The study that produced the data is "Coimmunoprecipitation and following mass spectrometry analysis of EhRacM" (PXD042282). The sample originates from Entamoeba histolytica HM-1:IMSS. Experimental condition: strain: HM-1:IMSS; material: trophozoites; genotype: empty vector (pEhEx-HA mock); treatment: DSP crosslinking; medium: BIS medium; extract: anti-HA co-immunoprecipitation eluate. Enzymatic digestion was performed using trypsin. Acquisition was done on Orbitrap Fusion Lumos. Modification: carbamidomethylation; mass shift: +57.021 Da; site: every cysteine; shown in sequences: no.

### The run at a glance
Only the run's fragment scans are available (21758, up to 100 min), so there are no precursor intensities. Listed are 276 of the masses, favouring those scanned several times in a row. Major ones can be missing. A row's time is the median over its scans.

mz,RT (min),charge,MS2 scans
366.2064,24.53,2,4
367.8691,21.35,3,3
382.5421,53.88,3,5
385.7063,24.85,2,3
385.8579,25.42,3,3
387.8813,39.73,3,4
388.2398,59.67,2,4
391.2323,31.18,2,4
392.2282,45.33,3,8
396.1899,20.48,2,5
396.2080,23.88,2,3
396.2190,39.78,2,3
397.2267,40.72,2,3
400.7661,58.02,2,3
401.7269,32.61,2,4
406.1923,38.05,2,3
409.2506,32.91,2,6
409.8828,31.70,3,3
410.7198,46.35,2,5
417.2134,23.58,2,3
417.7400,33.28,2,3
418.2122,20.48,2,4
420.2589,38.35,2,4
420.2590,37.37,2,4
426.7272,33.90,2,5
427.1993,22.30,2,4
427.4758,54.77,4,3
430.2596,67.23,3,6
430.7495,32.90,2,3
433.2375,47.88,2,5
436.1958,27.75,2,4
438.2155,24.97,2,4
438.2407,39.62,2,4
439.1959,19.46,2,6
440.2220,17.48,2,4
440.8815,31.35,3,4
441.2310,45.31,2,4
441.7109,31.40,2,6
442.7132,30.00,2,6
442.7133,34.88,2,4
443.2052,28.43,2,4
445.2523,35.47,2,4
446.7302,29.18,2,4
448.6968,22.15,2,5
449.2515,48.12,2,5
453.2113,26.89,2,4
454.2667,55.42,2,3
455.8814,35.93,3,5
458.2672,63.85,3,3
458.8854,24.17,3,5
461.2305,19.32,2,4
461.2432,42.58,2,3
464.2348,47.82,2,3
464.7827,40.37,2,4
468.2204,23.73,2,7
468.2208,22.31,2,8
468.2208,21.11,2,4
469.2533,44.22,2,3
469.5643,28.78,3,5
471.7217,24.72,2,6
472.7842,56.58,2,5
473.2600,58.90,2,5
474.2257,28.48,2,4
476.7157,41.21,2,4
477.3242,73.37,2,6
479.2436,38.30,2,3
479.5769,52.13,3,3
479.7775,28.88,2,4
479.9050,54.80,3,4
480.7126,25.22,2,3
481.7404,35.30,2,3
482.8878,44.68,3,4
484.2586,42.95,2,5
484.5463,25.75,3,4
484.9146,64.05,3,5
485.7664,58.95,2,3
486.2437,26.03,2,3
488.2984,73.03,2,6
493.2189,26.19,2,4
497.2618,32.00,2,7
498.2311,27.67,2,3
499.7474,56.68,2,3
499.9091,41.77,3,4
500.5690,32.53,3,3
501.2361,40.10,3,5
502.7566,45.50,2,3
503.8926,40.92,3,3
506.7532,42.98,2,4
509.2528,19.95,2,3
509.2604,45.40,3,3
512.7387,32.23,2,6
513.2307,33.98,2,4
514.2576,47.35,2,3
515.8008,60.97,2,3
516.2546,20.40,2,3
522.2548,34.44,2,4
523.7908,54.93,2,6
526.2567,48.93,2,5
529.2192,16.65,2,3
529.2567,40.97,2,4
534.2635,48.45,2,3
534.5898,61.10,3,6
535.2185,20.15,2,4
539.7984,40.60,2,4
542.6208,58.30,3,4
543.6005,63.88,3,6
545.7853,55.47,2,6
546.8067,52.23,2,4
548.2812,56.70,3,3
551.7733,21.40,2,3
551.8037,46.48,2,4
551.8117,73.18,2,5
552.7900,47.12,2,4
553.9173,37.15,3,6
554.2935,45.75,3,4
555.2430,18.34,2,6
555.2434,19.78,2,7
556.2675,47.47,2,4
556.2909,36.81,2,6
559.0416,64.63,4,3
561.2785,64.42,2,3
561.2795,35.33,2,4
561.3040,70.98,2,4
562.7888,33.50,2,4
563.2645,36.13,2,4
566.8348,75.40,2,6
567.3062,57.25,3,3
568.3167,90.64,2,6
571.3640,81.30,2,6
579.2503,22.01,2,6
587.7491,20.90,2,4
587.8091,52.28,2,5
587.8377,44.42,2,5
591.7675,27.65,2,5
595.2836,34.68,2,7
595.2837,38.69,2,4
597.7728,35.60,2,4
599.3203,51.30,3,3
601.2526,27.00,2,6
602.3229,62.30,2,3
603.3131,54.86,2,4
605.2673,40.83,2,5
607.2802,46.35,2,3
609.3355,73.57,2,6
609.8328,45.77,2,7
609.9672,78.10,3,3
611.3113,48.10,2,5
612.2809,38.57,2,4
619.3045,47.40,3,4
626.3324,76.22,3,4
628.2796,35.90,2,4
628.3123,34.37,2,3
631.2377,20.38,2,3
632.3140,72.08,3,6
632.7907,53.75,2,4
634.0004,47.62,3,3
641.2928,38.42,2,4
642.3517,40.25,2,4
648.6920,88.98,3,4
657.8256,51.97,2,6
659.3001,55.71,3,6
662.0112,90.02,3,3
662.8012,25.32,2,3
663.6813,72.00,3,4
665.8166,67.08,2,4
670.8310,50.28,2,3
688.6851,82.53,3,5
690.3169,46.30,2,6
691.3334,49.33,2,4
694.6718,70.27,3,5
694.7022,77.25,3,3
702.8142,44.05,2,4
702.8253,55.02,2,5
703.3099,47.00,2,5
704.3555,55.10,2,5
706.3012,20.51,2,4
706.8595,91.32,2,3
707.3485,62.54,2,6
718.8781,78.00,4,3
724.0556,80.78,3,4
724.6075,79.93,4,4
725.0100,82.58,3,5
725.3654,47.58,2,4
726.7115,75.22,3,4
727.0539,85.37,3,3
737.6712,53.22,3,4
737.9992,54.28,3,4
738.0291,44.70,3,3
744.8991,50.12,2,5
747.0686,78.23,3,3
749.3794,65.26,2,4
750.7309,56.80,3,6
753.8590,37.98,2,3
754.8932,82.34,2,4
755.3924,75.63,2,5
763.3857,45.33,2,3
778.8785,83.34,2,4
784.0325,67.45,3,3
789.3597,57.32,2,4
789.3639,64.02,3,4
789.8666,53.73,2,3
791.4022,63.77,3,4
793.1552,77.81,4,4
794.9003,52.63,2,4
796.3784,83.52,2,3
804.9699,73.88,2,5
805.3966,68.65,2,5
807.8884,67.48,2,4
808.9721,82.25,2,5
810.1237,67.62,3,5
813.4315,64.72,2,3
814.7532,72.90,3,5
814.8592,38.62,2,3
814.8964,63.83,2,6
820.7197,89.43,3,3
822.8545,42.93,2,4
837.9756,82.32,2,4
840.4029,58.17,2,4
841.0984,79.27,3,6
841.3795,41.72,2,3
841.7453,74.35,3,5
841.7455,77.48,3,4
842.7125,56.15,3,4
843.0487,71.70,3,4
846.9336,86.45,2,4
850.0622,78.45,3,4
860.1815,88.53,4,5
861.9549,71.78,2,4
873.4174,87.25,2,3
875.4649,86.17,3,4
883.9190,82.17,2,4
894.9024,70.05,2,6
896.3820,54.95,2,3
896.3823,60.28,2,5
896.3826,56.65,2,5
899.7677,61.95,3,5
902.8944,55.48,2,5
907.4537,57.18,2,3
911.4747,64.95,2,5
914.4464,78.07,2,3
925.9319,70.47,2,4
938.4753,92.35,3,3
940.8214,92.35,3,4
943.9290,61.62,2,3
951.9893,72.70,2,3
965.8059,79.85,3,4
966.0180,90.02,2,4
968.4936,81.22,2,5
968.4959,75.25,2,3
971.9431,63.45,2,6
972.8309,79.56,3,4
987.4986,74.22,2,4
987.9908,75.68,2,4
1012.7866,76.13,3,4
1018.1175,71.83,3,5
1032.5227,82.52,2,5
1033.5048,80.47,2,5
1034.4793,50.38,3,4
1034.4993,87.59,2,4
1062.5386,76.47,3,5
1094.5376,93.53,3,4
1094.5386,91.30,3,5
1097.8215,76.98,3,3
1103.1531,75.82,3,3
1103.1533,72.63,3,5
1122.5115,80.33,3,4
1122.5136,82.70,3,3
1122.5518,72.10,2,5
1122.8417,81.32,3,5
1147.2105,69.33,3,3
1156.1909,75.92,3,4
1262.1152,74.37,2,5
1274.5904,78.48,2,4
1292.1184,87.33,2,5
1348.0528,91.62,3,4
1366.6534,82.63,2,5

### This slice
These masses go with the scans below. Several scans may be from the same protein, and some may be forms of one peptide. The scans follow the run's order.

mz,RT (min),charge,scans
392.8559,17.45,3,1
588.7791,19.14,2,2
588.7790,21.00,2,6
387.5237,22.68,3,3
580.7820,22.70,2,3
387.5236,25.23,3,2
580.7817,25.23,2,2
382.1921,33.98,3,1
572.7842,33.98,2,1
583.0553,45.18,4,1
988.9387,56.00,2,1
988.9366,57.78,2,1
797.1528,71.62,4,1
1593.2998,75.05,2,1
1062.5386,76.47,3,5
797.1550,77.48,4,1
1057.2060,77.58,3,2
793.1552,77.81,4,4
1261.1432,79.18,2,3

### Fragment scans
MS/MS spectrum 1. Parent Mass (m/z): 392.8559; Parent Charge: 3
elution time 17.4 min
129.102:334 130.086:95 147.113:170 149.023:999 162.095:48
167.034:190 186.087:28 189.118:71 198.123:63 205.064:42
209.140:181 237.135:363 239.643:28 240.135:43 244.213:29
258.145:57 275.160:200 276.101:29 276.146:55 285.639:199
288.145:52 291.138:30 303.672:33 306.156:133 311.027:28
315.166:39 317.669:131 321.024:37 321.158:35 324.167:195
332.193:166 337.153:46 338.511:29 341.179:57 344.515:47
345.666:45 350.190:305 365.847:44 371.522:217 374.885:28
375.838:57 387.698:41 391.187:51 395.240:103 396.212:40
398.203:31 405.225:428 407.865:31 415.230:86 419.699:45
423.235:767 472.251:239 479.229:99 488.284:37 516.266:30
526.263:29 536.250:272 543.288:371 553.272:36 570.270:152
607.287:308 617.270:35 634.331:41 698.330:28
Top hit: HVSVM[+15.9949]AGM[+15.9949]GQK, 99%
Fragment matches:
129.102,y1-H2O
130.086,y1-NH3
147.113,y1
186.087,internal GQ
205.064,internal GM[+15.9949]
209.140,a2
237.135,b2
258.145,y2-NH3
276.101,internal M[+15.9949]AG
285.639,b5++
306.156,b3-H2O
315.166,y3-NH3
321.158,b6++
324.167,b3
332.193,y3
371.522,p-CH4SO+++
395.240,a4
405.225,b4-H2O
415.230,y4-CH4SO
423.235,b4
472.251,y5-CH4SO
479.229,y4
536.250,y5
543.288,y6-CH4SO
570.270,b5
607.287,y6
634.331,b7-CH4SO
698.330,b7

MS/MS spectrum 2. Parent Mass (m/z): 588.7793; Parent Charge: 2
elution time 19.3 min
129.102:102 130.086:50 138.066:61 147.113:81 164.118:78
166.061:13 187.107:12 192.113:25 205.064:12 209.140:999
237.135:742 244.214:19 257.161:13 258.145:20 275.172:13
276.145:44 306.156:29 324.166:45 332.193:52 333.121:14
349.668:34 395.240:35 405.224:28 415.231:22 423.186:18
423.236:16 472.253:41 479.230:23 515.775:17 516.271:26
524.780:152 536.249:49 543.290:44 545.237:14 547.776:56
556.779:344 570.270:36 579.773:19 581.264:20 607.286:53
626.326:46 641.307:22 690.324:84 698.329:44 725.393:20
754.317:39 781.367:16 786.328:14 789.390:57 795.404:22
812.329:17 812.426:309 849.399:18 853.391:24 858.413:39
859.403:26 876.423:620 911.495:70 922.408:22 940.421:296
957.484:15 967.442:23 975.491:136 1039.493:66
Same neutral mass as scan 1, in a different charge state, but 2 min later. Shared peaks include scan 1's b4, b5, b7, y1, y3, y4, y5 and y6.
Top hit: HVSVM[+15.9949]AGM[+15.9949]GQK, 99%
Fragment matches:
129.102,y1-H2O
130.086,y1-NH3
147.113,y1
187.107,internal VS
205.064,internal GM[+15.9949]
209.140,a2
237.135,b2
257.161,y2-H2O
258.145,y2-NH3
275.172,y2
306.156,b3-H2O
324.166,b3
332.193,y3
333.121,internal M[+15.9949]GQ
349.668,b7++
395.240,a4
405.224,b4-H2O
415.231,y4-CH4SO
423.186,b8++
423.236,b4
472.253,y5-CH4SO
479.230,y4
536.249,y5
543.290,y6-CH4SO
556.779,p-CH4SO++
570.270,b5
579.773,p-H2O++
607.286,y6
641.307,b6
690.324,y7-CH4SO
698.329,b7
754.317,y7
781.367,b8-CH4SO
789.390,y8-CH4SO
853.391,y8
876.423,y9-CH4SO
922.408,y9-H2O
940.421,y9
975.491,y10-CH4SO
1039.493,y10

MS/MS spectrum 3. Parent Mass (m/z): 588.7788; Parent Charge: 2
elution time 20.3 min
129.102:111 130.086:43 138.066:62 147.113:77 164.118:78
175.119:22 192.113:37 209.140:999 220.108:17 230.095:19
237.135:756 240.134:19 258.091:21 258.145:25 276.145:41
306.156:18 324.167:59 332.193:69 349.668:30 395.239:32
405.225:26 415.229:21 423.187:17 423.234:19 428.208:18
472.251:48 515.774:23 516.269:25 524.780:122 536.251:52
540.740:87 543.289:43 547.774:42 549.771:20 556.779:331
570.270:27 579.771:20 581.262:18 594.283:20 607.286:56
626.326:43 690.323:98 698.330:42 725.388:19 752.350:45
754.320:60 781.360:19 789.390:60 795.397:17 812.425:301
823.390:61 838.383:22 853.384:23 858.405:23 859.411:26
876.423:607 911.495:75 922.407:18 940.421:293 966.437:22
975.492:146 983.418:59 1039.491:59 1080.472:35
Same precursor as scan 2. Recurring here: that scan's y1, y3, y5, y6, y7, y8, y9 and y10.
Top hit: HVSVM[+15.9949]AGM[+15.9949]GQK, 99%
Fragment matches:
129.102,y1-H2O
130.086,y1-NH3
147.113,y1
209.140,a2
237.135,b2
258.145,y2-NH3
306.156,b3-H2O
324.167,b3
332.193,y3
349.668,b7++
395.239,a4
405.225,b4-H2O
415.229,y4-CH4SO
423.187,b8++
423.234,b4
472.251,y5-CH4SO
536.251,y5
543.289,y6-CH4SO
556.779,p-CH4SO++
570.270,b5
579.771,p-H2O++
607.286,y6
690.323,y7-CH4SO
698.330,b7
754.320,y7
789.390,y8-CH4SO
838.383,b9-CH4SO
853.384,y8
876.423,y9-CH4SO
922.407,y9-H2O
940.421,y9
975.492,y10-CH4SO
1039.491,y10

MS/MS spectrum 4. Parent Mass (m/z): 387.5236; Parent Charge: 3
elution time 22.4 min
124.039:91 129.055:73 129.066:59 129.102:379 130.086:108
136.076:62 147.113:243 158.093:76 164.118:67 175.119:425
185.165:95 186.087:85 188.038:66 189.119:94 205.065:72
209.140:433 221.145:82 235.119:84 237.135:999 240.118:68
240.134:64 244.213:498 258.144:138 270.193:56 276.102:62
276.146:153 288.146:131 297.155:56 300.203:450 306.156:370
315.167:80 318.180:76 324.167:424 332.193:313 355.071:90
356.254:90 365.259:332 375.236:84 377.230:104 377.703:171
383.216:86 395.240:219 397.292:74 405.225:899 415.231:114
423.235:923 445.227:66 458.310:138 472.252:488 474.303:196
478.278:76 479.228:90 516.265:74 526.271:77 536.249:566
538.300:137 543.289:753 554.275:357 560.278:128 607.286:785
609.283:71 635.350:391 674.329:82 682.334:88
Relative to scan 3, this peptide measures about 15.99 Da lighter. Shared peaks include that scan's b2, b3, b4, y1, y3, y5 and y6. Shifted by that mass: scan 3's b5 to 554.275, b7 to 682.334.
Top hit: HVSVMAGM[+15.9949]GQK, 99%
Fragment matches:
129.066,internal AG
129.102,y1-H2O
130.086,y1-NH3
147.113,y1
158.093,internal GQ-CO
186.087,internal GQ
205.065,internal GM[+15.9949]
209.140,a2
237.135,b2
240.118,y4++
258.144,y2-NH3
276.102,internal AGM[+15.9949]
306.156,b3-H2O
315.167,y3-NH3
324.167,b3
332.193,y3
395.240,a4
405.225,b4-H2O
415.231,y4-CH4SO
423.235,b4
472.252,y5-CH4SO
479.228,y4
536.249,y5
543.289,y6-CH4SO
554.275,b5
607.286,y6
674.329,y7-CH4SO
682.334,b7

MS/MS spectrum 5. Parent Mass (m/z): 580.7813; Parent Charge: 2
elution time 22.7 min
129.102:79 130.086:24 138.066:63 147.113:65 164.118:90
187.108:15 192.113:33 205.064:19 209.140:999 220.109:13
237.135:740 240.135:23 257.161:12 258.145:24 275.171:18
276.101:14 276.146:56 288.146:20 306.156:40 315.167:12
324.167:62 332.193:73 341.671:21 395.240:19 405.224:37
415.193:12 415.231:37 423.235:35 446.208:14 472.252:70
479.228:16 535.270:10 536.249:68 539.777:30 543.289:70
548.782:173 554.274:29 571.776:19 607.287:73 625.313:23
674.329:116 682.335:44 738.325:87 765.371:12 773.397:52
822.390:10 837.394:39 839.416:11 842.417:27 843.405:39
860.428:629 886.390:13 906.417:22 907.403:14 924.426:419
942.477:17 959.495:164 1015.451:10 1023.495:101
Same neutral mass as scan 4, in a different charge state and at about the same time. The peaks in common include that scan's b4, b5, b7, y1, y3, y4, y5 and y6.
Top hit: HVSVMAGM[+15.9949]GQK, 99%
Fragment matches:
129.102,y1-H2O
130.086,y1-NH3
147.113,y1
187.108,internal VS
205.064,internal GM[+15.9949]
209.140,a2
237.135,b2
257.161,y2-H2O
258.145,y2-NH3
275.171,y2
276.101,internal AGM[+15.9949]
306.156,b3-H2O
315.167,y3-NH3
324.167,b3
332.193,y3
341.671,b7++
395.240,a4
405.224,b4-H2O
415.193,b8++
415.231,y4-CH4SO
423.235,b4
472.252,y5-CH4SO
479.228,y4
536.249,y5
543.289,y6-CH4SO
548.782,p-CH4SO++
554.274,b5
571.776,p-H2O++
607.287,y6
625.313,b6
674.329,y7-CH4SO
682.335,b7
738.325,y7
765.371,b8-CH4SO
773.397,y8-CH4SO
822.390,b9-CH4SO
837.394,y8
860.428,y9-CH4SO
886.390,b9
906.417,y9-H2O
907.403,y9-NH3
924.426,y9
959.495,y10-CH4SO
1023.495,y10

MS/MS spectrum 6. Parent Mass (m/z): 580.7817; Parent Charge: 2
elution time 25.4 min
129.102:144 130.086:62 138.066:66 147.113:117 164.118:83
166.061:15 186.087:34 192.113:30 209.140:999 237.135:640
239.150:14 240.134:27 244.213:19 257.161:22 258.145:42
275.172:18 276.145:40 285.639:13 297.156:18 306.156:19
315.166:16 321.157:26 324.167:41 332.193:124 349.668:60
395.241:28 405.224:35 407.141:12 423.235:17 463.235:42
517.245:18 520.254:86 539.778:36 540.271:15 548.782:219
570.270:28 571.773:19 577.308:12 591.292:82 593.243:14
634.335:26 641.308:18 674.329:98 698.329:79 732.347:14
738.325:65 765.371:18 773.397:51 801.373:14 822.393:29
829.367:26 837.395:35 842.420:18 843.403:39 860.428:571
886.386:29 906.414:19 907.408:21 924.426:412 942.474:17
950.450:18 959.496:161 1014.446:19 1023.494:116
Same neutral mass as scan 4, in a different charge state, but 3 min later. A modification may sit on another residue here, which would move the fragments between the two sites. Shared peaks include that scan's b2, b3, b4, y1 and y3.
Top hit: HVSVM[+15.9949]AGMGQK, 99%
Fragment matches:
129.102,y1-H2O
130.086,y1-NH3
147.113,y1
186.087,internal GQ
209.140,a2
237.135,b2
257.161,y2-H2O
258.145,y2-NH3
275.172,y2
285.639,b5++
306.156,b3-H2O
315.166,y3-NH3
321.157,b6++
324.167,b3
332.193,y3
349.668,b7++
395.241,a4
405.224,b4-H2O
407.141,internal M[+15.9949]AGM
423.235,b4
463.235,y4
520.254,y5
548.782,p-CH4SO++
570.270,b5
571.773,p-H2O++
577.308,b6-CH4SO
591.292,y6
634.335,b7-CH4SO
641.308,b6
674.329,y7-CH4SO
698.329,b7
738.325,y7
765.371,b8-CH4SO
773.397,y8-CH4SO
801.373,a8
822.393,b9-CH4SO
829.367,b8
837.395,y8
860.428,y9-CH4SO
886.386,b9
906.414,y9-H2O
907.408,y9-NH3
924.426,y9
950.450,b10-CH4SO
959.496,y10-CH4SO
1014.446,b10
1023.494,y10

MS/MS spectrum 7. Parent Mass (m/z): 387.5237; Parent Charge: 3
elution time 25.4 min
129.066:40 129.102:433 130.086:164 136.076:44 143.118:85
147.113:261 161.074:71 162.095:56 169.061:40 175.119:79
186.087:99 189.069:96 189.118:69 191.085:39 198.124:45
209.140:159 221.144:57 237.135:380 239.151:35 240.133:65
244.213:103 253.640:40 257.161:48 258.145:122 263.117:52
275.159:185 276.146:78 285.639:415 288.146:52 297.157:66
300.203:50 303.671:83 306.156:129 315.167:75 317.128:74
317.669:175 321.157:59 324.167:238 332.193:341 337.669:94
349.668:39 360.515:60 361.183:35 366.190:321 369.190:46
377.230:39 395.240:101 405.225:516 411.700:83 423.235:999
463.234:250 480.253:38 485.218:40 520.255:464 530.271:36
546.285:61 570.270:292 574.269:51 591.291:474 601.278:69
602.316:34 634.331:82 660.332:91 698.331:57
Same precursor as scan 4, but 3 min later. A modification may sit on another residue here, which would move the fragments between the two sites. Recurring here: scan 4's b2, b3, b4, y1 and y3.
Top hit: HVSVM[+15.9949]AGMGQK, 99%
Fragment matches:
129.066,internal AG
129.102,y1-H2O
130.086,y1-NH3
147.113,y1
161.074,internal GM-CO
186.087,internal GQ
189.069,internal GM
209.140,a2
237.135,b2
257.161,y2-H2O
258.145,y2-NH3
285.639,b5++
306.156,b3-H2O
315.167,y3-NH3
317.128,internal MGQ
321.157,b6++
324.167,b3
332.193,y3
349.668,b7++
366.190,p-CH4SO+++
395.240,a4
405.225,b4-H2O
423.235,b4
463.234,y4
520.255,y5
570.270,b5
574.269,y6-NH3
591.291,y6
634.331,b7-CH4SO
698.331,b7

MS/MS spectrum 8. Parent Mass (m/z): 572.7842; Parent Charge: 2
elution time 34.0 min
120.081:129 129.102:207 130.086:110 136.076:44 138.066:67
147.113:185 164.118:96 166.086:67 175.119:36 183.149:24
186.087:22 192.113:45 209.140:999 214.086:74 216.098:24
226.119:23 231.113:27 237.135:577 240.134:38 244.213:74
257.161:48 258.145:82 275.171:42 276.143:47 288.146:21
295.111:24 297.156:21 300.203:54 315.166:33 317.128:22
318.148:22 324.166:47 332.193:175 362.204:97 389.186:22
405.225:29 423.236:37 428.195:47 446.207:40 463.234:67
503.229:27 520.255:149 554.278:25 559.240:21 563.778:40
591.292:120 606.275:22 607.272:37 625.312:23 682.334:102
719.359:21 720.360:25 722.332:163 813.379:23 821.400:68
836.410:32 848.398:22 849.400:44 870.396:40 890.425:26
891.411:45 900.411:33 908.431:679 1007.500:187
Relative to scan 5, this peptide measures about 15.99 Da lighter. Recurring here: scan 5's b3, b4, b5, b6, b7, y1, y2 and y3. Moved by the same mass: that scan's b9 to 870.396, y4 to 463.234, y5 to 520.255, y6 to 591.292, y7 to 722.332.
Top hit: HVSVMAGMGQK, 99%
Fragment matches:
129.102,y1-H2O
130.086,y1-NH3
147.113,y1
186.087,internal GQ
209.140,a2
237.135,b2
257.161,y2-H2O
258.145,y2-NH3
275.171,y2
315.166,y3-NH3
317.128,internal MGQ
318.148,internal SVM
324.166,b3
332.193,y3
389.186,internal SVMA
405.225,b4-H2O
423.236,b4
446.207,y4-NH3
463.234,y4
503.229,y5-NH3
520.255,y5
554.278,b5
563.778,p-H2O++
591.292,y6
625.312,b6
682.334,b7
722.332,y7
813.379,b8
821.400,y8
870.396,b9
890.425,y9-H2O
891.411,y9-NH3
908.431,y9
1007.500,y10

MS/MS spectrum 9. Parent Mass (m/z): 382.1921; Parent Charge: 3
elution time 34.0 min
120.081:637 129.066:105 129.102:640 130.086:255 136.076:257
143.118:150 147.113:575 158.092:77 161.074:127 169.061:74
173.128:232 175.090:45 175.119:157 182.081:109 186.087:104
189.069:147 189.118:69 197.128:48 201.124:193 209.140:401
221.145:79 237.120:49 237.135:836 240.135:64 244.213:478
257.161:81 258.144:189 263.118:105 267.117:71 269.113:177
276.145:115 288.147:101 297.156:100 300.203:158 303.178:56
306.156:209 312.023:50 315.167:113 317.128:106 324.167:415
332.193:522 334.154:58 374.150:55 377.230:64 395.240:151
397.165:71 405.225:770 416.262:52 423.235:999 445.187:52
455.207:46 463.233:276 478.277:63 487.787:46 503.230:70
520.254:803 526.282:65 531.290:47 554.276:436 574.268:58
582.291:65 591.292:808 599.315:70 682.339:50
The same neutral mass as scan 8, in a different charge state and at about the same time. Shared peaks include scan 8's b4, b5, b7, y1, y3, y4, y5 and y6.
Top hit: HVSVMAGMGQK, 99%
Fragment matches:
129.066,internal AG
129.102,y1-H2O
130.086,y1-NH3
147.113,y1
158.092,internal GQ-CO
161.074,internal GM-CO
186.087,internal GQ
189.069,internal GM
209.140,a2
237.135,b2
257.161,y2-H2O
258.144,y2-NH3
306.156,b3-H2O
315.167,y3-NH3
317.128,internal MGQ
324.167,b3
332.193,y3
374.150,internal GMGQ
395.240,a4
405.225,b4-H2O
423.235,b4
463.233,y4
503.230,y5-NH3
520.254,y5
526.282,a5
554.276,b5
574.268,y6-NH3
591.292,y6
682.339,b7

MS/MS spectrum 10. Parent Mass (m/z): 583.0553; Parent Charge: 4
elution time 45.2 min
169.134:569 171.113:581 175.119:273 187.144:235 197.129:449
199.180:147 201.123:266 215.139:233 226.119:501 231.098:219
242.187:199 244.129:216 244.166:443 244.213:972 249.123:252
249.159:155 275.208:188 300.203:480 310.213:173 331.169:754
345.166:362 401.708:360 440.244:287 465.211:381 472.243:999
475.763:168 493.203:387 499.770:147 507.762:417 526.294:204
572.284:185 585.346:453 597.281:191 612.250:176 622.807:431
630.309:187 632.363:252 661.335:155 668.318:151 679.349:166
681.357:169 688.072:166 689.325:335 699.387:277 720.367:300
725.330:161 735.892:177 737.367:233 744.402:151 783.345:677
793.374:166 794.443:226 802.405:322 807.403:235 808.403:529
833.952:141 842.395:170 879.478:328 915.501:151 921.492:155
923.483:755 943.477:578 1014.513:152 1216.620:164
Top hit: VAPEEHPVLLTEAPM[+15.9949]NPKANR, 99%
Fragment matches:
171.113,b2
175.119,y1
310.213,internal PVL
440.244,y8-CH4SO++
472.243,y8++
475.763,y9-CH4SO++
493.203,internal PEEH
507.762,y9++
572.284,y10++
585.346,y5
622.807,y11++
679.349,y12++
689.325,internal PEEHPV
699.387,y6
720.367,y19+++
735.892,y13++
833.952,y15++
879.478,y8-CH4SO
943.477,y8
1014.513,y9

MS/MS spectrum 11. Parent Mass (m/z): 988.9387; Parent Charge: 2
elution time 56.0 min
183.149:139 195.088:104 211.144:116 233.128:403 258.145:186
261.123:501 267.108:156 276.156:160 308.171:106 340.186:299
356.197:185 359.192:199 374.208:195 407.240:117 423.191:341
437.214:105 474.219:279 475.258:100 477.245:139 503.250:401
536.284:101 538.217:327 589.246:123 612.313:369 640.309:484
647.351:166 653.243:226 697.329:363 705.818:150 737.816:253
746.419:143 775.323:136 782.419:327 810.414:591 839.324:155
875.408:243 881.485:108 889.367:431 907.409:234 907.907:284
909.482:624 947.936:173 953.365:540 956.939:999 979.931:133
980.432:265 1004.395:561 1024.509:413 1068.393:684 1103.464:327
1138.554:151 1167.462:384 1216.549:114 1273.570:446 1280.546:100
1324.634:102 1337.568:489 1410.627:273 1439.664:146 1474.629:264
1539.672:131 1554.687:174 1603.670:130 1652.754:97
Top hit: YPIEHGIVN[+0.9840]NWDDM[+15.9949]EK, 98%
Fragment matches:
183.149,internal PI-CO
195.088,internal HG
211.144,internal PI
233.128,a2
258.145,y2-H2O
261.123,b2
267.108,internal EH
276.156,y2
308.171,internal HGI
340.186,internal PIE
356.197,b3-H2O
359.192,y3-CH4SO
374.208,b3
407.240,internal HGIV
423.191,y3
437.214,internal IEHG
474.219,y4-CH4SO
475.258,a4
477.245,internal PIEH
503.250,b4
538.217,y4
589.246,y5-CH4SO
612.313,a5
640.309,b5
647.351,internal PIEHGI
653.243,y5
697.329,b6
705.818,y12-CH4SO++
737.816,y12++
775.323,y6-CH4SO
782.419,a7
810.414,b7
839.324,y6
875.408,y15-CH4SO++
881.485,a8
889.367,y7-CH4SO
907.409,y15++
907.907,y15++ isotope
909.482,b8
953.365,y7
956.939,p-CH4SO++
979.931,p-H2O++
980.432,p-NH3++
1004.395,y8-CH4SO
1024.509,b9
1068.393,y8
1103.464,y9-CH4SO
1138.554,b10
1167.462,y9
1216.549,y10-CH4SO
1273.570,y11-CH4SO
1280.546,y10
1324.634,b11
1337.568,y11
1410.627,y12-CH4SO
1439.664,b12
1474.629,y12
1539.672,y13-CH4SO
1554.687,b13
1603.670,y13
1652.754,y14-CH4SO

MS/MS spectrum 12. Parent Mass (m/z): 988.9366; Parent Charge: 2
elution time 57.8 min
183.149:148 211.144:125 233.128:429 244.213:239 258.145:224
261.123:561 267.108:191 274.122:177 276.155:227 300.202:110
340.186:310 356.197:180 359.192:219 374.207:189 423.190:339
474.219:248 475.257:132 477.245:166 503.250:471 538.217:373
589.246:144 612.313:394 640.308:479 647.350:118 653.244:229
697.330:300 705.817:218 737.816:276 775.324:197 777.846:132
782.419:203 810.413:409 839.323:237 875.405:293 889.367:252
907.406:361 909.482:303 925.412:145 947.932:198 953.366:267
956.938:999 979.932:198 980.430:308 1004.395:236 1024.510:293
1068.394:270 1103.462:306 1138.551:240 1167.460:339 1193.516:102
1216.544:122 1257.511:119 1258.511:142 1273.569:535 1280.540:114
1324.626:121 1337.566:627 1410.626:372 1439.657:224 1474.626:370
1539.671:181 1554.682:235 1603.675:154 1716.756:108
The same precursor as scan 11, but 2 min later. Shared peaks include scan 11's y8, y9, y10, y11, y12, y12++, y13 and y15++.
Top hit: YPIEHGIVN[+0.9840]NWDDM[+15.9949]EK, 99%
Fragment matches:
183.149,internal PI-CO
211.144,internal PI
233.128,a2
258.145,y2-H2O
261.123,b2
267.108,internal EH
276.155,y2
340.186,internal PIE
356.197,b3-H2O
359.192,y3-CH4SO
374.207,b3
423.190,y3
474.219,y4-CH4SO
475.257,a4
477.245,internal PIEH
503.250,b4
538.217,y4
589.246,y5-CH4SO
612.313,a5
640.308,b5
647.350,internal PIEHGI
653.244,y5
697.330,b6
705.817,y12-CH4SO++
737.816,y12++
775.324,y6-CH4SO
777.846,b13++
782.419,a7
810.413,b7
839.323,y6
875.405,y15-CH4SO++
889.367,y7-CH4SO
907.406,y15++
909.482,b8
953.366,y7
956.938,p-CH4SO++
979.932,p-H2O++
980.430,p-NH3++
1004.395,y8-CH4SO
1024.510,b9
1068.394,y8
1103.462,y9-CH4SO
1138.551,b10
1167.460,y9
1216.544,y10-CH4SO
1273.569,y11-CH4SO
1280.540,y10
1324.626,b11
1337.566,y11
1410.626,y12-CH4SO
1439.657,b12
1474.626,y12
1539.671,y13-CH4SO
1554.682,b13
1603.675,y13
1716.756,y14

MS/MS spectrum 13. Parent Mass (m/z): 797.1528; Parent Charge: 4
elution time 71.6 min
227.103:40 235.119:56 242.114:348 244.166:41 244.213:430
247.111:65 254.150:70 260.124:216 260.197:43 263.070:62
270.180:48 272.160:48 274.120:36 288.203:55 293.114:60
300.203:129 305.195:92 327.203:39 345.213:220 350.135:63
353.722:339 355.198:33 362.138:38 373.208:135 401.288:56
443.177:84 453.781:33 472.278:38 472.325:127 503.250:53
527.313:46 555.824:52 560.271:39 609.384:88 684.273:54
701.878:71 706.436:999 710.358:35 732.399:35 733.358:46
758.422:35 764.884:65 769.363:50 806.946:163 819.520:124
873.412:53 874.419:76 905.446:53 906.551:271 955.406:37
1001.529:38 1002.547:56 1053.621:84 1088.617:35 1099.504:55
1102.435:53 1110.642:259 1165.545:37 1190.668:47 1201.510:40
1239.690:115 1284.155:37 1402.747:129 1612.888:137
Top hit: TTGIVM[+15.9949]DSGDGVSHTVPIYEGFSLPHAILR, 99%
Fragment matches:
235.119,internal PH
242.114,b3-H2O
247.111,internal VM[+15.9949]
254.150,internal TGI-H2O
260.124,b3
263.070,internal M[+15.9949]D
270.180,internal GIV
272.160,internal TGI
288.203,y2
293.114,internal YE
305.195,y5++
345.213,a4
350.135,internal YEG
353.722,y6++
355.198,b4-H2O
362.138,internal VM[+15.9949]D
373.208,b4
401.288,y3
453.781,y8++
472.278,b5
472.325,y4
503.250,internal PIYE
527.313,y9++
555.824,y10++
560.271,internal PIYEG
609.384,y5
701.878,y12++
706.436,y6
758.422,y13++
806.946,y14++
819.520,y7
906.551,y8
1053.621,y9
1110.642,y10
1239.690,y11
1284.155,y24++
1402.747,y12
1612.888,y14

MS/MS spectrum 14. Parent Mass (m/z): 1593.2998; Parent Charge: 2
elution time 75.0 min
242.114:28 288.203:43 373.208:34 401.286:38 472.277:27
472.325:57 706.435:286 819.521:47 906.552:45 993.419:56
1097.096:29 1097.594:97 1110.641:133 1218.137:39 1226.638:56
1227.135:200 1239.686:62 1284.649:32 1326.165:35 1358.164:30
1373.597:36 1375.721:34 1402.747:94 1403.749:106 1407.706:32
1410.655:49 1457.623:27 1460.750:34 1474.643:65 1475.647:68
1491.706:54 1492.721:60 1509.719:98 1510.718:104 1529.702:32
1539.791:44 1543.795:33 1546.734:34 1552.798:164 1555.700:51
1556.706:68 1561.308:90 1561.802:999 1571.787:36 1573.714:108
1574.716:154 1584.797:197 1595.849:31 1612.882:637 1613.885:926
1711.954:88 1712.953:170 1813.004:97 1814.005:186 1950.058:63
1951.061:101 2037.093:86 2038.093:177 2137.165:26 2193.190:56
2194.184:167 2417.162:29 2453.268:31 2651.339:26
The same neutral mass as scan 13, in a different charge state, but 3 min later. Shared peaks include that scan's y4, y6, y7, y8, y10, y11, y12 and y14.
Top hit: TTGIVM[+15.9949]DSGDGVSHTVPIYEGFSLPHAILR, 99%
Fragment matches:
242.114,b3-H2O
288.203,y2
373.208,b4
401.286,y3
472.277,b5
472.325,y4
706.435,y6
819.521,y7
906.552,y8
993.419,b10
1097.096,y20++
1110.641,y10
1226.638,y23++
1239.686,y11
1373.597,b14
1402.747,y12
1403.749,y12 isotope
1410.655,b15-CH4SO
1474.643,b15
1475.647,b15 isotope
1509.719,b16-CH4SO
1510.718,b16-CH4SO isotope
1555.700,b16-H2O
1556.706,b16-H2O isotope
1561.308,p-CH4SO++
1573.714,b16
1574.716,b16 isotope
1584.797,p-NH3++
1595.849,y14-NH3
1612.882,y14
1613.885,y14 isotope
1711.954,y15
1712.953,y15 isotope
1813.004,y16
1814.005,y16 isotope
1950.058,y17
1951.061,y17 isotope
2037.093,y18
2038.093,y18 isotope
2193.190,y20

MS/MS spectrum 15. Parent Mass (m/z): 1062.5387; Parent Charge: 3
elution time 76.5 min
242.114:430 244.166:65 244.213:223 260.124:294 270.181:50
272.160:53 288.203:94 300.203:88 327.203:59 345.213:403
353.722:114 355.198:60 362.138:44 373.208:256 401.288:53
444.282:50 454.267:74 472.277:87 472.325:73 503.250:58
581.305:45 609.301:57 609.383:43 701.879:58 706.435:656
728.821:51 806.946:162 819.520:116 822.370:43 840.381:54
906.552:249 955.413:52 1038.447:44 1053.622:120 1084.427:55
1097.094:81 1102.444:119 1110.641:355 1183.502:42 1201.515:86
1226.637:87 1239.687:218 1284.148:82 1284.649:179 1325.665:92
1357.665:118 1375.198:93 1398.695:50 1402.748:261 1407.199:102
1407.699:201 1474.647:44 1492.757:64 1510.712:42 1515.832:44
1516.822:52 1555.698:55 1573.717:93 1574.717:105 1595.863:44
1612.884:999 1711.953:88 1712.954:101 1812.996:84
The same neutral mass as scan 14, at another charge. Recurring here: that scan's y10, y11, y12, y14, y15, y16, y20++ and y23++.
Top hit: TTGIVM[+15.9949]DSGDGVSHTVPIYEGFSLPHAILR, 99%
Fragment matches:
242.114,b3-H2O
260.124,b3
270.181,internal GIV
272.160,internal TGI
288.203,y2
345.213,a4
353.722,y6++
355.198,b4-H2O
362.138,internal VM[+15.9949]D
373.208,b4
401.288,y3
444.282,a5
454.267,b5-H2O
472.277,b5
472.325,y4
503.250,internal PIYE
609.383,y5
701.879,y12++
706.435,y6
728.821,b15-H2O++
806.946,y14++
819.520,y7
906.552,y8
1053.622,y9
1097.094,y20++
1110.641,y10
1226.637,y23++
1239.687,y11
1284.148,y24++
1284.649,y24++ isotope
1375.198,y26-CH4SO++
1398.695,y26-NH3++
1402.748,y12
1407.199,y26++
1407.699,y26++ isotope
1474.647,b15
1515.832,y13
1516.822,y13 isotope
1555.698,b16-H2O
1573.717,b16
1574.717,b16 isotope
1595.863,y14-NH3
1612.884,y14
1711.953,y15
1712.954,y15 isotope
1812.996,y16

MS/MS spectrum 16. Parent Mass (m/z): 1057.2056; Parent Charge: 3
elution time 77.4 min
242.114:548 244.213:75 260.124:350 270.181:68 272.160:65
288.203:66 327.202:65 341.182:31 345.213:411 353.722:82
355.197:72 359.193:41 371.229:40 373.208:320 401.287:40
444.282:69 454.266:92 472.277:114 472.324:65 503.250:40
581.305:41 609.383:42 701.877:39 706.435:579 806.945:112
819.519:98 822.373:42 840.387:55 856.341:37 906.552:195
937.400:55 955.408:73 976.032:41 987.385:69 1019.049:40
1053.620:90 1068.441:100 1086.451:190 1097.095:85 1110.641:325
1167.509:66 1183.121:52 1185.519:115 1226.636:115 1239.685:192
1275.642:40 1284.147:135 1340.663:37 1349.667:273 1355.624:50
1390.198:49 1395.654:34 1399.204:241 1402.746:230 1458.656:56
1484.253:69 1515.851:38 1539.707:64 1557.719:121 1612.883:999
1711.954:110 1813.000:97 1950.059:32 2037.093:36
Compared with scan 13, this peptide measures about 15.99 Da lighter. The peaks in common include scan 13's y9, y10, y11, y12, y12++, y14, y14++ and y24++.
Top hit: TTGIVMDSGDGVSHTVPIYEGFSLPHAILR, 99%
Fragment matches:
242.114,b3-H2O
260.124,b3
270.181,internal GIV
272.160,internal TGI
288.203,y2
345.213,a4
353.722,y6++
355.197,b4-H2O
371.229,internal TGIV
373.208,b4
401.287,y3
444.282,a5
454.266,b5-H2O
472.277,b5
472.324,y4
503.250,internal PIYE
609.383,y5
701.877,y12++
706.435,y6
806.945,y14++
819.519,y7
906.552,y8
1019.049,y18++
1053.620,y9
1097.095,y20++
1110.641,y10
1183.121,y22++
1226.636,y23++
1239.685,y11
1275.642,y24-NH3++
1284.147,y24++
1390.198,y26-H2O++
1399.204,y26++
1402.746,y12
1458.656,b15
1484.253,y28++
1539.707,b16-H2O
1557.719,b16
1612.883,y14
1711.954,y15
1813.000,y16
1950.059,y17
2037.093,y18

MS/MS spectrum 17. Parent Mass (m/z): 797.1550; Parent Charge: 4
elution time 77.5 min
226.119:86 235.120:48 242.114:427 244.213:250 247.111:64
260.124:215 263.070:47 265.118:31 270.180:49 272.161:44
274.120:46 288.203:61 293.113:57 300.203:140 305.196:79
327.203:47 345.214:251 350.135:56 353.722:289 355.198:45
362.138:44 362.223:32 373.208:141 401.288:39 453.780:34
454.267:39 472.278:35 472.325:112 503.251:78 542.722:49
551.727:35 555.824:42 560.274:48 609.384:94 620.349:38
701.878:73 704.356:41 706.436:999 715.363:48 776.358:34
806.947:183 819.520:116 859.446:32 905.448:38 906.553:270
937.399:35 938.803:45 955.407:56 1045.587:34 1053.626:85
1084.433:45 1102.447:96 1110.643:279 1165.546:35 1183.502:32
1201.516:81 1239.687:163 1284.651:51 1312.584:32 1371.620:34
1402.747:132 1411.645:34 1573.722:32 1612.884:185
The same neutral mass as scan 15, in a different charge state. The peaks in common include that scan's y8, y9, y10, y11, y12, y12++, y14 and y14++.
Top hit: TTGIVM[+15.9949]DSGDGVSHTVPIYEGFSLPHAILR, 99%
Fragment matches:
235.120,internal PH
242.114,b3-H2O
247.111,internal VM[+15.9949]
260.124,b3
263.070,internal M[+15.9949]D
265.118,internal YE-CO
270.180,internal GIV
272.161,internal TGI
288.203,y2
293.113,internal YE
305.196,y5++
345.214,a4
350.135,internal YEG
353.722,y6++
355.198,b4-H2O
362.138,internal VM[+15.9949]D
373.208,b4
401.288,y3
453.780,y8++
454.267,b5-H2O
472.278,b5
472.325,y4
503.251,internal PIYE
555.824,y10++
560.274,internal PIYEG
609.384,y5
620.349,y11++
701.878,y12++
706.436,y6
806.947,y14++
819.520,y7
906.553,y8
1053.626,y9
1110.643,y10
1239.687,y11
1402.747,y12
1573.722,b16
1612.884,y14

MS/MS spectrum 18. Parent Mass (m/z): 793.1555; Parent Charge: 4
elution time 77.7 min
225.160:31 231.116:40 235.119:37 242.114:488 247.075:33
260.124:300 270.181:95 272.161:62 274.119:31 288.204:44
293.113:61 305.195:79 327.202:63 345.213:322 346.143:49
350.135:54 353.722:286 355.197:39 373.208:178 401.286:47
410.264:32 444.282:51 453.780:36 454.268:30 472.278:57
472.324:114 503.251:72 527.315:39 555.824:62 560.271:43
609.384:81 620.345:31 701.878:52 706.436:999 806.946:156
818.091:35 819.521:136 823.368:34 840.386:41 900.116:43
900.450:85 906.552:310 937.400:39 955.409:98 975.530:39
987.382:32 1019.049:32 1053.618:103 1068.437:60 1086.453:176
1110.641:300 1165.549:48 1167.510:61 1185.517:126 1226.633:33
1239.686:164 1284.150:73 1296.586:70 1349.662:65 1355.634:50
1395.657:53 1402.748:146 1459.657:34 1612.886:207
The same neutral mass as scan 16, in a different charge state and at about the same time. The peaks in common include that scan's y11, y12, y12++, y14, y14++, y18++, y23++ and y24++.
Top hit: TTGIVMDSGDGVSHTVPIYEGFSLPHAILR, 99%
Fragment matches:
231.116,internal VM
235.119,internal PH
242.114,b3-H2O
247.075,internal MD
260.124,b3
270.181,internal GIV
272.161,internal TGI
288.204,y2
293.113,internal YE
305.195,y5++
345.213,a4
346.143,internal VMD
350.135,internal YEG
353.722,y6++
355.197,b4-H2O
373.208,b4
401.286,y3
410.264,y7++
444.282,a5
453.780,y8++
454.268,b5-H2O
472.278,b5
472.324,y4
503.251,internal PIYE
527.315,y9++
555.824,y10++
560.271,internal PIYEG
609.384,y5
620.345,y11++
701.878,y12++
706.436,y6
806.946,y14++
818.091,y23+++
819.521,y7
906.552,y8
975.530,y17++
1019.049,y18++
1053.618,y9
1110.641,y10
1226.633,y23++
1239.686,y11
1284.150,y24++
1402.748,y12
1612.886,y14

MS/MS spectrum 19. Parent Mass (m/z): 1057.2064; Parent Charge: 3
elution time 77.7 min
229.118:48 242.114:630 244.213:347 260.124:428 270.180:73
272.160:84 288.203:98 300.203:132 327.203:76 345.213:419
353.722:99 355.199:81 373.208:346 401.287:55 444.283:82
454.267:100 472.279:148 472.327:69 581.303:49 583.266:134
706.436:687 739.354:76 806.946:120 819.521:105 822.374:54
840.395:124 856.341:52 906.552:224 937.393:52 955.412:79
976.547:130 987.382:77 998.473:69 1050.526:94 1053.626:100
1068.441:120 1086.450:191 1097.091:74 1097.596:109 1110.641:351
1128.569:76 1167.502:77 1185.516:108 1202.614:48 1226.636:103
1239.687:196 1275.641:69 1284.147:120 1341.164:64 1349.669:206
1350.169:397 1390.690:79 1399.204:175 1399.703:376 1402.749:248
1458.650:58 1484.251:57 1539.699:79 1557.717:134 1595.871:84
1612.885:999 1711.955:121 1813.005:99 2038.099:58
The same precursor as scan 16 and at about the same time. Recurring here: that scan's y14++, y15, y16, y20++, y23++, y24++, y26++ and y28++.
Top hit: TTGIVMDSGDGVSHTVPIYEGFSLPHAILR, 99%
Fragment matches:
242.114,b3-H2O
260.124,b3
270.180,internal GIV
272.160,internal TGI
288.203,y2
345.213,a4
353.722,y6++
355.199,b4-H2O
373.208,b4
401.287,y3
444.283,a5
454.267,b5-H2O
472.279,b5
472.327,y4
706.436,y6
806.946,y14++
819.521,y7
906.552,y8
1053.626,y9
1097.091,y20++
1097.596,y20++ isotope
1110.641,y10
1226.636,y23++
1239.687,y11
1275.641,y24-NH3++
1284.147,y24++
1341.164,y25-NH3++
1390.690,y26-NH3++
1399.204,y26++
1399.703,y26++ isotope
1402.749,y12
1458.650,b15
1484.251,y28++
1539.699,b16-H2O
1557.717,b16
1595.871,y14-NH3
1612.885,y14
1711.955,y15
1813.005,y16

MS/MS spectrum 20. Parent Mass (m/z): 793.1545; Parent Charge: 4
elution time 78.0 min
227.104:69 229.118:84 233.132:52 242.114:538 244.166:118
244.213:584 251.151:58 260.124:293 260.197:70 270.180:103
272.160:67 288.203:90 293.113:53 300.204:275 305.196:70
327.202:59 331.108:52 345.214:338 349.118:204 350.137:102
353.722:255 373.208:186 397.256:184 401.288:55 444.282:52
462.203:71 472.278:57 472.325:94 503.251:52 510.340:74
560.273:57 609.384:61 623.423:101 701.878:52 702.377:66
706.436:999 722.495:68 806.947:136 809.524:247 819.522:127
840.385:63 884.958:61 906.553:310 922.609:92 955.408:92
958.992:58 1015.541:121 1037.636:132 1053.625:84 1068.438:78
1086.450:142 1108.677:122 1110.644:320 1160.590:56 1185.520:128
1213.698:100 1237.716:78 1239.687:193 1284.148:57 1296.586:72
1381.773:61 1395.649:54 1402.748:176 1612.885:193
The same precursor as scan 18 and at about the same time. Recurring here: that scan's y9, y10, y11, y12, y12++, y14, y14++ and y24++.
Top hit: TTGIVMDSGDGVSHTVPIYEGFSLPHAILR, 99%
Fragment matches:
242.114,b3-H2O
260.124,b3
270.180,internal GIV
272.160,internal TGI
288.203,y2
293.113,internal YE
305.196,y5++
345.214,a4
350.137,internal YEG
353.722,y6++
373.208,b4
401.288,y3
444.282,a5
472.278,b5
472.325,y4
503.251,internal PIYE
560.273,internal PIYEG
609.384,y5
701.878,y12++
702.377,y12++ isotope
706.436,y6
806.947,y14++
819.522,y7
906.553,y8
1053.625,y9
1110.644,y10
1239.687,y11
1284.148,y24++
1402.748,y12
1612.885,y14

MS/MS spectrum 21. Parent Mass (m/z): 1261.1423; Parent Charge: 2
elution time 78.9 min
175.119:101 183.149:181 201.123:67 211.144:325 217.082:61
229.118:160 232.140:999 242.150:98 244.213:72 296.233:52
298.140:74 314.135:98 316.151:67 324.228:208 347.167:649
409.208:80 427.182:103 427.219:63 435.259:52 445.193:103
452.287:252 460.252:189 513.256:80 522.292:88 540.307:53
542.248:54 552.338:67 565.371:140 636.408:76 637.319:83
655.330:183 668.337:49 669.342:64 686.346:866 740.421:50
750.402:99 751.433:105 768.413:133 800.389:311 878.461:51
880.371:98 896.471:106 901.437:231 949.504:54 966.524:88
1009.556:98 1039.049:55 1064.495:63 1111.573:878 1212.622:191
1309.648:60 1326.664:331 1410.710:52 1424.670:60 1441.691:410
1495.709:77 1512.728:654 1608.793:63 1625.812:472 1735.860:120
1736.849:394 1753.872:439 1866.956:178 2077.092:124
Top hit: VESEPLIQLADNTPLTNPEINGR selected as M+1, 90%
Fragment matches:
175.119,y1
201.123,a2
229.118,b2
232.140,y2
298.140,b3-H2O
314.135,internal SEP
316.151,b3
324.228,internal PLI
427.182,b4-H2O
427.219,internal SEPL
445.193,b4
452.287,internal PLIQ
542.248,b5
565.371,internal PLIQL
636.408,internal PLIQLA
637.319,b6-H2O
655.330,b6
668.337,y6-NH3
669.342,y6-NH3 isotope
740.421,a7
750.402,b7-H2O
768.413,b7
878.461,b8-H2O
896.471,b8
1009.556,b9
1410.710,b13
1735.860,y16-NH3
1736.849,y16-NH3 isotope

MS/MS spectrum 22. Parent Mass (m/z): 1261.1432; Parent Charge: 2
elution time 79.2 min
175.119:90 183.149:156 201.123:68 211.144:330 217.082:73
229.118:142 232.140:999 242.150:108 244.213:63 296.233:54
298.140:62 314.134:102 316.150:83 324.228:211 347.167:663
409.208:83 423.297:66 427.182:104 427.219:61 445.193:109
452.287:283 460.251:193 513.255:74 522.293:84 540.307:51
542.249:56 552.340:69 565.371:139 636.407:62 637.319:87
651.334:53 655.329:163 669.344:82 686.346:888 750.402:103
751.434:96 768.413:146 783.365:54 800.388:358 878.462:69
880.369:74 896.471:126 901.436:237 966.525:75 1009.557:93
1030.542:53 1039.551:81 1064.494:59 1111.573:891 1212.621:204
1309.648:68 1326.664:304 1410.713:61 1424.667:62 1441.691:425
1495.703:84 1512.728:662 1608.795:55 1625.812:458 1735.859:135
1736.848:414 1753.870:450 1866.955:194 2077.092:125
Top hit: VESEPLIQLADNTPLTNPEINGR selected as M+1, 90%
Fragment matches:
175.119,y1
201.123,a2
229.118,b2
232.140,y2
298.140,b3-H2O
314.134,internal SEP
316.150,b3
324.228,internal PLI
427.182,b4-H2O
427.219,internal SEPL
445.193,b4
452.287,internal PLIQ
542.249,b5
565.371,internal PLIQL
636.407,internal PLIQLA
637.319,b6-H2O
655.329,b6
750.402,b7-H2O
768.413,b7
878.462,b8-H2O
896.471,b8
1009.557,b9
1410.713,b13
1735.859,y16-NH3
1736.848,y16-NH3 isotope

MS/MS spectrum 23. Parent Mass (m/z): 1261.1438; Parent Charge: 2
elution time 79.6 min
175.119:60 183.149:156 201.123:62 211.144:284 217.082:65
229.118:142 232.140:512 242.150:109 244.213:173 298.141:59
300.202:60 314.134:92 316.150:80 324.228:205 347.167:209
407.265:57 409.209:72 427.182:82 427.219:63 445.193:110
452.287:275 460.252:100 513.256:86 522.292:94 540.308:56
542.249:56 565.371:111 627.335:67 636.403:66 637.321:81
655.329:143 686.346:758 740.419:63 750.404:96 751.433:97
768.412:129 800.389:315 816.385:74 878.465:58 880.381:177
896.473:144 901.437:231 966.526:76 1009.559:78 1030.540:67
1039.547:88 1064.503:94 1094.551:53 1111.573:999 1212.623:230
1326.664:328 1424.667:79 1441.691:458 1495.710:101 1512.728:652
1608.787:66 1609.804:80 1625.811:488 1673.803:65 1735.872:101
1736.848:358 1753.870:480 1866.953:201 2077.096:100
Top hit: VESEPLIQLADNTPLTNPEINGR selected as M+1, 90%
Fragment matches:
175.119,y1
201.123,a2
229.118,b2
232.140,y2
298.141,b3-H2O
316.150,b3
427.182,b4-H2O
445.193,b4
542.249,b5
627.335,a6
637.321,b6-H2O
655.329,b6
740.419,a7
750.404,b7-H2O
768.412,b7
878.465,b8-H2O
896.473,b8
1009.559,b9
1735.872,y16-NH3

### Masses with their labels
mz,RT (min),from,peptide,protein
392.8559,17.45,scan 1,HVSVM[+15.9949]AGM[+15.9949]GQK,EHI_107290
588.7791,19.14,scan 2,HVSVM[+15.9949]AGM[+15.9949]GQK,EHI_107290
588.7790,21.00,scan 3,HVSVM[+15.9949]AGM[+15.9949]GQK,EHI_107290
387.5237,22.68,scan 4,HVSVMAGM[+15.9949]GQK,EHI_107290
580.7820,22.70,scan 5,HVSVMAGM[+15.9949]GQK,EHI_107290
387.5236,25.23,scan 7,HVSVM[+15.9949]AGMGQK,EHI_107290
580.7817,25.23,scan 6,HVSVM[+15.9949]AGMGQK,EHI_107290
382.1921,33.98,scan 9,HVSVMAGMGQK,EHI_107290
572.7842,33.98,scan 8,HVSVMAGMGQK,EHI_107290
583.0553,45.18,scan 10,VAPEEHPVLLTEAPM[+15.9949]NPKANR,EHI_107290
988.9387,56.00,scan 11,YPIEHGIVN[+0.9840]NWDDM[+15.9949]EK,EHI_107290
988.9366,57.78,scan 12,YPIEHGIVN[+0.9840]NWDDM[+15.9949]EK,EHI_107290
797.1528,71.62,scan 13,TTGIVM[+15.9949]DSGDGVSHTVPIYEGFSLPHAILR,EHI_107290
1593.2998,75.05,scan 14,TTGIVM[+15.9949]DSGDGVSHTVPIYEGFSLPHAILR,EHI_107290
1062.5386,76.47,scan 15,TTGIVM[+15.9949]DSGDGVSHTVPIYEGFSLPHAILR,EHI_107290
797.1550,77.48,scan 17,TTGIVM[+15.9949]DSGDGVSHTVPIYEGFSLPHAILR,EHI_107290
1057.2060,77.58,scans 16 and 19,TTGIVMDSGDGVSHTVPIYEGFSLPHAILR,EHI_107290
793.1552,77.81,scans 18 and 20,TTGIVMDSGDGVSHTVPIYEGFSLPHAILR,EHI_107290
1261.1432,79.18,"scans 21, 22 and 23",VESEPLIQLADNTPLTNPEINGR selected as M+1,2.t00127

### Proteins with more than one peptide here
- Scans 1, 2, 3, 4, 5, 6, 7, 8, 9, 10, 11, 12, 13, 14, 15, 16, 17, 18, 19 and 20: 4 peptides of Actin (EHI_107290, P11426). These scans cover residues 41-51, 70-85, 97-117 and 149-178 of its 376 residues.